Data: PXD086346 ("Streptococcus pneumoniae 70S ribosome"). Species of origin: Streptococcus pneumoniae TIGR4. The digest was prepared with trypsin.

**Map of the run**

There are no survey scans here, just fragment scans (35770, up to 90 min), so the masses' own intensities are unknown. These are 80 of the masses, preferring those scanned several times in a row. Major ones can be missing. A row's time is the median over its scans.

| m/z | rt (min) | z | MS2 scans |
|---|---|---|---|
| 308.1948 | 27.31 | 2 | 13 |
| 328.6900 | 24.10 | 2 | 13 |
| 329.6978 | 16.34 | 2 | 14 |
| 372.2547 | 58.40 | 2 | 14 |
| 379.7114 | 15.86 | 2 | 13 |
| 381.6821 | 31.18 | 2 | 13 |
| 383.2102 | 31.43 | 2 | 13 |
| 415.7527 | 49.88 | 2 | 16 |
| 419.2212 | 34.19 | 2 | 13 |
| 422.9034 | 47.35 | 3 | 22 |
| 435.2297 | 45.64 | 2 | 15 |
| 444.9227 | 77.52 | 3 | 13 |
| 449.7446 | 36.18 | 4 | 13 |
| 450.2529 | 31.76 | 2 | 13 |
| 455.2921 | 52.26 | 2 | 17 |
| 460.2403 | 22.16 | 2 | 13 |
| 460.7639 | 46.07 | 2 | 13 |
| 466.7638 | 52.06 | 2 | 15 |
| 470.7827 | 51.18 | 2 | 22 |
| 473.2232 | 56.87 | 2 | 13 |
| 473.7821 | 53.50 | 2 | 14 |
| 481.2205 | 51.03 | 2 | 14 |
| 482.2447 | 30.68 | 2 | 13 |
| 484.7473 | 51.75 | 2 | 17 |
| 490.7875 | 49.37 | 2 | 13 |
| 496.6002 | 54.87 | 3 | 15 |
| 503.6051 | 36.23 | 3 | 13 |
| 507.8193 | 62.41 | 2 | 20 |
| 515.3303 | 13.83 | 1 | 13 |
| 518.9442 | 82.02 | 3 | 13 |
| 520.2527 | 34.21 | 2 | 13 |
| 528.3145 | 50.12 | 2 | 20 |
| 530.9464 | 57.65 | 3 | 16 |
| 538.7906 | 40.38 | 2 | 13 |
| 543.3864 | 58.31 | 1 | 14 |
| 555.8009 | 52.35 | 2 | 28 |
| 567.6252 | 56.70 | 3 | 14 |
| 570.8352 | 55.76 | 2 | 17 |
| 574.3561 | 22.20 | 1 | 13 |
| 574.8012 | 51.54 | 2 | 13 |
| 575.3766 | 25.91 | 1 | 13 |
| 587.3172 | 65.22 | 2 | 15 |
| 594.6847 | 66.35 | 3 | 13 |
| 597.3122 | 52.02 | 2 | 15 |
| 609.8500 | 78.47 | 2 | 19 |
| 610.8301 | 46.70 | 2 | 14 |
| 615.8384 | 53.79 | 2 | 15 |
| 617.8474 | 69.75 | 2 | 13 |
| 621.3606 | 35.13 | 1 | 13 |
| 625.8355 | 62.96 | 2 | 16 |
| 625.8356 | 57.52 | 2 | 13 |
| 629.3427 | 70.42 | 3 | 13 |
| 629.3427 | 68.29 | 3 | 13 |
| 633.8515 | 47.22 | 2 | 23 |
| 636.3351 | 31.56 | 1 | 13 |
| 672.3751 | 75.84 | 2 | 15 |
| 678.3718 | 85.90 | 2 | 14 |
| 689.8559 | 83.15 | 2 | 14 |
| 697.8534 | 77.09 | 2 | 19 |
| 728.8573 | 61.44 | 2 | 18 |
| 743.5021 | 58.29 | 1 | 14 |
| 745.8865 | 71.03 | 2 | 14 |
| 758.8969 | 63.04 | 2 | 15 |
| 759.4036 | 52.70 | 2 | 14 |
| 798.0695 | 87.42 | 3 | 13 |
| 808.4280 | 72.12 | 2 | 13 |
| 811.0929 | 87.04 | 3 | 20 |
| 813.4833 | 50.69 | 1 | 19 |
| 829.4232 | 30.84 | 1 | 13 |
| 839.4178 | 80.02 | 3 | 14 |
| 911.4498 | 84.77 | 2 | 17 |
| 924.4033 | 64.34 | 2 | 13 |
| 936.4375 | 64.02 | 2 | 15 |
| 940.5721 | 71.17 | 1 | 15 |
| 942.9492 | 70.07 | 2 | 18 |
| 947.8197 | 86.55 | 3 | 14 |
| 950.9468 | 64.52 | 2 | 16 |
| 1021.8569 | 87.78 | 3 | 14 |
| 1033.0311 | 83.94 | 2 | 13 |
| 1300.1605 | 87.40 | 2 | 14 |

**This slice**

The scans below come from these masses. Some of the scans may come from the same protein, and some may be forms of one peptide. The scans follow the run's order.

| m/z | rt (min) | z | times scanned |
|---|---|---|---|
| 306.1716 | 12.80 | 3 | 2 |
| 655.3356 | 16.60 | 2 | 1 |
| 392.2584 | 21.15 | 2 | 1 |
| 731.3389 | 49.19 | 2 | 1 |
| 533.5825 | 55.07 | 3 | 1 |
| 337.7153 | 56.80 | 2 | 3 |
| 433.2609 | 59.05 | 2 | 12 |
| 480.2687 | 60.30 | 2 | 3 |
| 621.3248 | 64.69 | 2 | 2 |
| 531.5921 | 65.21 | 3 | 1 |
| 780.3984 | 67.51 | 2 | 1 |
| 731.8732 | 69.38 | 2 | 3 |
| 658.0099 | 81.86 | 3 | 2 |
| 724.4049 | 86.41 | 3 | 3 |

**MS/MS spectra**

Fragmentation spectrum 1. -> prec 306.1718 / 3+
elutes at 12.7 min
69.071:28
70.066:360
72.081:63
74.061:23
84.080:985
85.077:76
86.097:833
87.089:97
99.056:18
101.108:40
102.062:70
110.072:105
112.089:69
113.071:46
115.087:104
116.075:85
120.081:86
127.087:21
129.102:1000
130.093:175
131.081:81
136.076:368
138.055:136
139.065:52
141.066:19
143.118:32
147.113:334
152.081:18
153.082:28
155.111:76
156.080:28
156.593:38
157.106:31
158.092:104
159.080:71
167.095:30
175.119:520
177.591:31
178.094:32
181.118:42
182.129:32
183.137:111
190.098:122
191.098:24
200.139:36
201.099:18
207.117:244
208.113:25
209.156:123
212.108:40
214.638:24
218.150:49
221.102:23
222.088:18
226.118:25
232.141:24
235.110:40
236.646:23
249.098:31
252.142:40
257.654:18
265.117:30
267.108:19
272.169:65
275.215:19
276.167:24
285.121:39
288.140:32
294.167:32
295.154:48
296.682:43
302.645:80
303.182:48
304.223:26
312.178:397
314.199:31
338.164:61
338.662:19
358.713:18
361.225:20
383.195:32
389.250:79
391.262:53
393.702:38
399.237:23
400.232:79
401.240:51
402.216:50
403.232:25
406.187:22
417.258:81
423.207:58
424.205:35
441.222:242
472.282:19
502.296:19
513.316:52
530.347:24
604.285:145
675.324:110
Fragment annotation: y1 175.12, y2 312.18, y2 2+ 156.59, y3 441.22, y4 604.29, y4 2+ 302.65, y5 675.32, y5 2+ 338.16, y6 2+ 402.22, y1-NH3 158.09, y2-H2O 294.17, y2-NH3 295.15, y3-H2O 423.21, y3-H2O 2+ 212.11, y6-NH3 2+ 393.70, Imm-K-NH3 84.08, Imm-L/I 86.10, Imm-K 101.11, Imm-H 110.07, Imm-R-NH3 112.09, Imm-Y 136.08
Peptide: LKAYEHR - very high, 99%
From: Small ribosomal subunit protein uS10 (rpsJ, P66339)

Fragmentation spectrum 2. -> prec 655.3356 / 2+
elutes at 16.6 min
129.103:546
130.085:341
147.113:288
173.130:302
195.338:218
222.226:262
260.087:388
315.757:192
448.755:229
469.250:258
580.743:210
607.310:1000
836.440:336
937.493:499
Fragment annotation: y1 147.11, y5 607.31, y7 836.44, y8 937.49, y8 2+ 469.25, b3 260.09, y1-H2O 129.10, y1-NH3 130.09
Peptide: GDSITTKPYAEK - high, 90%
From: Glycosyl transferase, family 2 (SP_1365, A0A0H2UQP1)

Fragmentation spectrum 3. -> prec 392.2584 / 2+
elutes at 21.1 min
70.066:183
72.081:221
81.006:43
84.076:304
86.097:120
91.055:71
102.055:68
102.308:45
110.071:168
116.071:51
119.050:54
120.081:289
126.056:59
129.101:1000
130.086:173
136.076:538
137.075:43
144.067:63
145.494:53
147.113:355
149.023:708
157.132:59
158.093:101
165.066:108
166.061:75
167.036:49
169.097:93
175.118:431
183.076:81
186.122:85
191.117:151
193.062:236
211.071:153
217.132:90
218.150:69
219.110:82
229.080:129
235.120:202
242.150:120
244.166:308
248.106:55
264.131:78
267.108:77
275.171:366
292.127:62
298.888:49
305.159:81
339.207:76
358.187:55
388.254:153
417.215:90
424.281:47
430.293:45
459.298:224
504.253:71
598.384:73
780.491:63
Fragment annotation: -
Peptide: no peptide assigned

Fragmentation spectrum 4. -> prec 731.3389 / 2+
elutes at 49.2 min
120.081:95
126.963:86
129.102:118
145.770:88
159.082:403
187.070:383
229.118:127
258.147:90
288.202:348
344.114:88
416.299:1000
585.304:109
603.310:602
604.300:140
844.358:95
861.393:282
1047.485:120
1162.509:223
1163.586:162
Fragment annotation: y7 861.39, y9 1047.49, y10 1162.51, b2 187.07, b8 844.36, y1-H2O 129.10, y2-H2O 258.15, int(NND) 344.11
Peptide: DALDSVENNDIEK - high, 90%
From: Na/Pi cotransporter II-related protein (SP_0496, A0A0H2UNQ0)

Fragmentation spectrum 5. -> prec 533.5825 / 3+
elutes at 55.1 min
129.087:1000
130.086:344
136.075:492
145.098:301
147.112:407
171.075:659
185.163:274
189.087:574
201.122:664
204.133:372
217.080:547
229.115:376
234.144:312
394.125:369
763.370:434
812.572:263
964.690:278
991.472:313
Fragment annotation: y1 147.11, y2 234.14, y6 763.37, y8 991.47, b2 217.08, y1-NH3 130.09, a2 189.09, int(DL-CO) 201.12, int(DL) 229.12, int(DYD) 394.13, Imm-Y 136.08
Peptide: TDLDYDIHQYTSK - high, 90%
From: Lysozyme (SP_0987, A0A0H2UPQ2)

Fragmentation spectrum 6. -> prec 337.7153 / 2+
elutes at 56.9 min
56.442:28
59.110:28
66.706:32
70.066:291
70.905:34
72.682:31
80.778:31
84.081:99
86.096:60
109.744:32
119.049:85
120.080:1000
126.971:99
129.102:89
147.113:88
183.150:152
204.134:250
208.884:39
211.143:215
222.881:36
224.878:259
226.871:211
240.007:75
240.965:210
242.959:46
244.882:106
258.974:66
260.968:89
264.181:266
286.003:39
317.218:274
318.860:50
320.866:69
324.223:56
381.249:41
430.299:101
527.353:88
Fragment annotation: -
Peptide: no reliable match

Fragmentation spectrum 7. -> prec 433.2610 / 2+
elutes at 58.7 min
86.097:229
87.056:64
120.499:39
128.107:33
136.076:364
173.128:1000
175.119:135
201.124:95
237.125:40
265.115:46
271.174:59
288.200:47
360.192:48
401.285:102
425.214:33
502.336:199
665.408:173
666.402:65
Fragment annotation: y1 175.12, y2 288.20, y3 401.29, y4 502.34, y5 665.41, b2 201.12, y2-NH3 271.17, a2 173.13, Imm-L/I 86.10, Imm-Y 136.08
Peptide: SLYTIIR - very high, 99%
From: Small ribosomal subunit protein uS10 (rpsJ, P66339)

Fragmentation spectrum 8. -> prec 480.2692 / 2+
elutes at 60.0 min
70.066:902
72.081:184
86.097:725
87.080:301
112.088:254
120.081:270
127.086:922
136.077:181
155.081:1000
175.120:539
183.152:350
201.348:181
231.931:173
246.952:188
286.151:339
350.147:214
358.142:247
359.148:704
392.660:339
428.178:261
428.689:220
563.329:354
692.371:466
Fragment annotation: y1 175.12, y4 563.33, y5 692.37, b2 155.08, a2 127.09, Imm-P 70.07, Imm-L/I 86.10, Imm-R-NH3 112.09, Imm-F 120.08
Peptide: GPIEFQIR - very high, 99%
From: GTP diphosphokinase (relA, A0A0H2UR16)

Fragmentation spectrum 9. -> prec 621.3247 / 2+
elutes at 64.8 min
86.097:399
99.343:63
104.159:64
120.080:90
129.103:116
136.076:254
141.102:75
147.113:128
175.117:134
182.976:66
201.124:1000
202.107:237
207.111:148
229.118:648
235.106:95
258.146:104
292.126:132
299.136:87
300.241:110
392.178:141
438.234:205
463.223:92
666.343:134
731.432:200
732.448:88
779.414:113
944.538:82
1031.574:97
Fragment annotation: y1 147.11, y3 438.23, y5 666.34, b2 229.12, b4 463.22, y1-H2O 129.10, y2-NH3 258.15, a2 201.12, int(AY-CO) 207.11, int(AY) 235.11, Imm-L/I 86.10, Imm-Y 136.08
Peptide: DLAYIDIYQK - low, 50%; alternatively DLAYLDIYQK - low, 50%
From: Glycosyl transferase, family 2 (SP_1365, A0A0H2UQP1)

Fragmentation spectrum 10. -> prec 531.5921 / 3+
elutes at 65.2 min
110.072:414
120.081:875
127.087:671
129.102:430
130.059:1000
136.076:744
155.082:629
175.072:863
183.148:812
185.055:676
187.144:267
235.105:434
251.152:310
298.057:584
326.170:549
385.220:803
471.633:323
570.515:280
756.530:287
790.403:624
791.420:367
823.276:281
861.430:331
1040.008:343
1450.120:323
Fragment annotation: y3 385.22, y6 790.40, y7 861.43, y1-H2O 129.10, b2-H2O 185.06, a2 175.07, int(GP-CO) 127.09, int(GP) 155.08, int(IH) 251.15, int(PID) 326.17, Imm-H 110.07, Imm-F 120.08, Imm-Y 136.08
Peptide: DSGPIDFAYEIHTK - low, 60%
From: GTP diphosphokinase (relA, A0A0H2UR16), if the peptide is right

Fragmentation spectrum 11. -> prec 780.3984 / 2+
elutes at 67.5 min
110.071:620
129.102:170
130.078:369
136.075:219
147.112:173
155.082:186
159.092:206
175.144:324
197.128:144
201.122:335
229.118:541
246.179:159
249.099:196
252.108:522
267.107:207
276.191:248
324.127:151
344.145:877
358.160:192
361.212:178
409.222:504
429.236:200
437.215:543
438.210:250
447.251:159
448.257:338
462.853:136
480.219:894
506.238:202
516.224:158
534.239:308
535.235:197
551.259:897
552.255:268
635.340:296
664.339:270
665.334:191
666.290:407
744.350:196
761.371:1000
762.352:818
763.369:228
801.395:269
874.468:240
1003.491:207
Fragment annotation: -
Peptide: no peptide assigned

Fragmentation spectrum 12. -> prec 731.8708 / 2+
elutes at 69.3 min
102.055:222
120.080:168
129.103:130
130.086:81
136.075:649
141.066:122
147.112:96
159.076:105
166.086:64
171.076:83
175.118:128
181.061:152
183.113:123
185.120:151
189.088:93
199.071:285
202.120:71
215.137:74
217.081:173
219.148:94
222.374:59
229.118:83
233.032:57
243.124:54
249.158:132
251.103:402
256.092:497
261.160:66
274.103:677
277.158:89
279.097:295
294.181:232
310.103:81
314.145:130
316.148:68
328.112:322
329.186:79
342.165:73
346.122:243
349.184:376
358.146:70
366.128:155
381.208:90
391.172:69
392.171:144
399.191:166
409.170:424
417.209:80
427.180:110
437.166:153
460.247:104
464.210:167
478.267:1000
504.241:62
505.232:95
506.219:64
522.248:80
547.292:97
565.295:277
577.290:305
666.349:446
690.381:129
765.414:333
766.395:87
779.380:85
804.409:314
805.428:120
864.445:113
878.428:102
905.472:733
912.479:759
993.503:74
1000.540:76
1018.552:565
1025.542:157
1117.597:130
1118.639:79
Fragment annotation: y1 175.12, y3 349.18, y4 464.21, y5 577.29, y6 690.38, y7 804.41, y8 905.47, y9 1018.55, b2 217.08, b3 346.12, y9-H2O 1000.54, b2-H2O 199.07, b3-H2O 328.11, b4-H2O 427.18, a1 102.06, a2 189.09, int(SEV) 316.15
Peptide: ESEVLTNILDSSR - very high, 99%
From: Na/Pi cotransporter II-related protein (SP_0496, A0A0H2UNQ0)
Likely interfering peptide: ASDYIFVTSPSFK (2+), giving y1 147.11, b2 159.08, b3 274.10, y2 294.18, b4 437.17, y4 478.27, y5 565.30, y6 666.35, y7 765.41, y8 912.48

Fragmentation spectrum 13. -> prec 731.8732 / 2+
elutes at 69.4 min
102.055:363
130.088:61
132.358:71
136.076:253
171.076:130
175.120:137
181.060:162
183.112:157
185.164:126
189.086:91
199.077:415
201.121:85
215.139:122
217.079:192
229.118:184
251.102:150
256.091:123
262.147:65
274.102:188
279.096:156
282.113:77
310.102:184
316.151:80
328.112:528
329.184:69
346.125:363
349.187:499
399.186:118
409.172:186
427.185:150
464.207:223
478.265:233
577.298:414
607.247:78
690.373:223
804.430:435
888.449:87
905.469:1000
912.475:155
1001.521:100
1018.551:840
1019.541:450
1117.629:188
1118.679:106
Same precursor as scan 12 and at about the same time. Recurring here: that scan's b3, y1, y3, y4, y5, y6, y8 and y9.
Fragment annotation: y1 175.12, y2 262.15, y3 349.19, y4 464.21, y5 577.30, y6 690.37, y7 804.43, y8 905.47, y9 1018.55, y10 1117.63, b2 217.08, b3 346.13, y8-NH3 888.45, y9-NH3 1001.52, b3-H2O 328.11, b4-H2O 427.19, a1 102.06, a2 189.09, int(LT) 215.14, int(EV) 229.12, int(SEV) 316.15, int(LTN) 329.18
Peptide: ESEVLTNILDSSR - very high, 99%
From: Na/Pi cotransporter II-related protein (SP_0496, A0A0H2UNQ0)

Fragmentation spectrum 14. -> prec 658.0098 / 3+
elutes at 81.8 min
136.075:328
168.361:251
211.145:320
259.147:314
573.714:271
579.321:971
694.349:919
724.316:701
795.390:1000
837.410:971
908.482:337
Fragment annotation: y4 579.32, y5 694.35, y6 795.39, y7 908.48, b7 724.32, b8 837.41, Imm-Y 136.08
Peptide: IGDHTEALLNLTDYLQR - high, 90%
From: Na/Pi cotransporter II-related protein (SP_0496, A0A0H2UNQ0)

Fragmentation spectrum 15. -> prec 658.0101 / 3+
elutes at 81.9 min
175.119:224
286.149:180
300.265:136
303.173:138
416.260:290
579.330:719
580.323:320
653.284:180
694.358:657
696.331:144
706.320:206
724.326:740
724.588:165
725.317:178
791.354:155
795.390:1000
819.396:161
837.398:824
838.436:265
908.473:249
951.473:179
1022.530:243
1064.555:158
Same precursor as scan 14 and at about the same time. Recurring here: scan 14's b7, b8, y4, y5, y6 and y7.
Fragment annotation: y1 175.12, y2 303.17, y3 416.26, y4 579.33, y5 694.36, y6 795.39, y7 908.47, y8 1022.53, b6 653.28, b7 724.33, b8 837.40, b10 1064.56, y2-NH3 286.15, b7-H2O 706.32, b8-H2O 819.40, a7 696.33
Peptide: IGDHTEALLNLTDYLQR - very high, 99%
From: Na/Pi cotransporter II-related protein (SP_0496, A0A0H2UNQ0)

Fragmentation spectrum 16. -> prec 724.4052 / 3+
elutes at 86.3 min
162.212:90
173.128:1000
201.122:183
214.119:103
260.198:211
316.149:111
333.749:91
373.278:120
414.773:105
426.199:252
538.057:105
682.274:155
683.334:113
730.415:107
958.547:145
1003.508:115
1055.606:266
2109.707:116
Fragment annotation: y2 260.20, y3 373.28, y9 958.55, y10 1055.61, b2 201.12, b3 316.15, b9 1003.51, a2 173.13, int(VN) 214.12
Peptide: TVDALM(ox)KLDLPSGVNVEIKL - high, 90%
From: Small ribosomal subunit protein uS10 (rpsJ, P66339)

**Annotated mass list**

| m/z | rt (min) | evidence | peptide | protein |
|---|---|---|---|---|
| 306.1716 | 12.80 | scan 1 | LKAYEHR | rpsJ |
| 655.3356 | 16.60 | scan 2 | GDSITTKPYAEK | Glycosyl transferase, family 2 (A0A0H2UQP1) |
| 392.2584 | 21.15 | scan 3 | unknown | - |
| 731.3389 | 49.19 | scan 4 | DALDSVENNDIEK | Na/Pi cotransporter II-related protein (A0A0H2UNQ0) |
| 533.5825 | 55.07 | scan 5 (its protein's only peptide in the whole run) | TDLDYDIHQYTSK | Lysozyme (A0A0H2UPQ2) (rests on one peptide) |
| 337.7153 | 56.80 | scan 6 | unknown | - |
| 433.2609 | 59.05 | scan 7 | SLYTIIR | rpsJ |
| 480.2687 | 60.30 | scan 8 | GPIEFQIR | relA |
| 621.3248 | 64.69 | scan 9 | DLAYIDIYQK (I or L uncertain) | Glycosyl transferase, family 2 (A0A0H2UQP1) |
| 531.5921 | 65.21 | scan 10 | DSGPIDFAYEIHTK (uncertain) | relA, if the peptide is right |
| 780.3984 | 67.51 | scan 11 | unknown | - |
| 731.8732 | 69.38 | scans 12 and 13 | ESEVLTNILDSSR | Na/Pi cotransporter II-related protein (A0A0H2UNQ0) |
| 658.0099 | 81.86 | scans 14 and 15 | IGDHTEALLNLTDYLQR | Na/Pi cotransporter II-related protein (A0A0H2UNQ0) |
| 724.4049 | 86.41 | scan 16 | TVDALM(ox)KLDLPSGVNVEIKL | rpsJ |

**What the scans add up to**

- Scans 1, 7 and 16: 3 peptides of Small ribosomal subunit protein uS10 (rpsJ, P66339). These scans cover residues 10-16, 47-53 and 83-102 of its 102 residues.
- Scans 2 and 9: 2 peptides of Glycosyl transferase, family 2 (SP_1365, A0A0H2UQP1). These scans cover residues 211-232 of its 328 residues.
- Scans 4, 12, 13, 14 and 15: 3 peptides of Na/Pi cotransporter II-related protein (SP_0496, A0A0H2UNQ0). These scans cover residues 407-419, 424-440 and 466-478 of its 543 residues.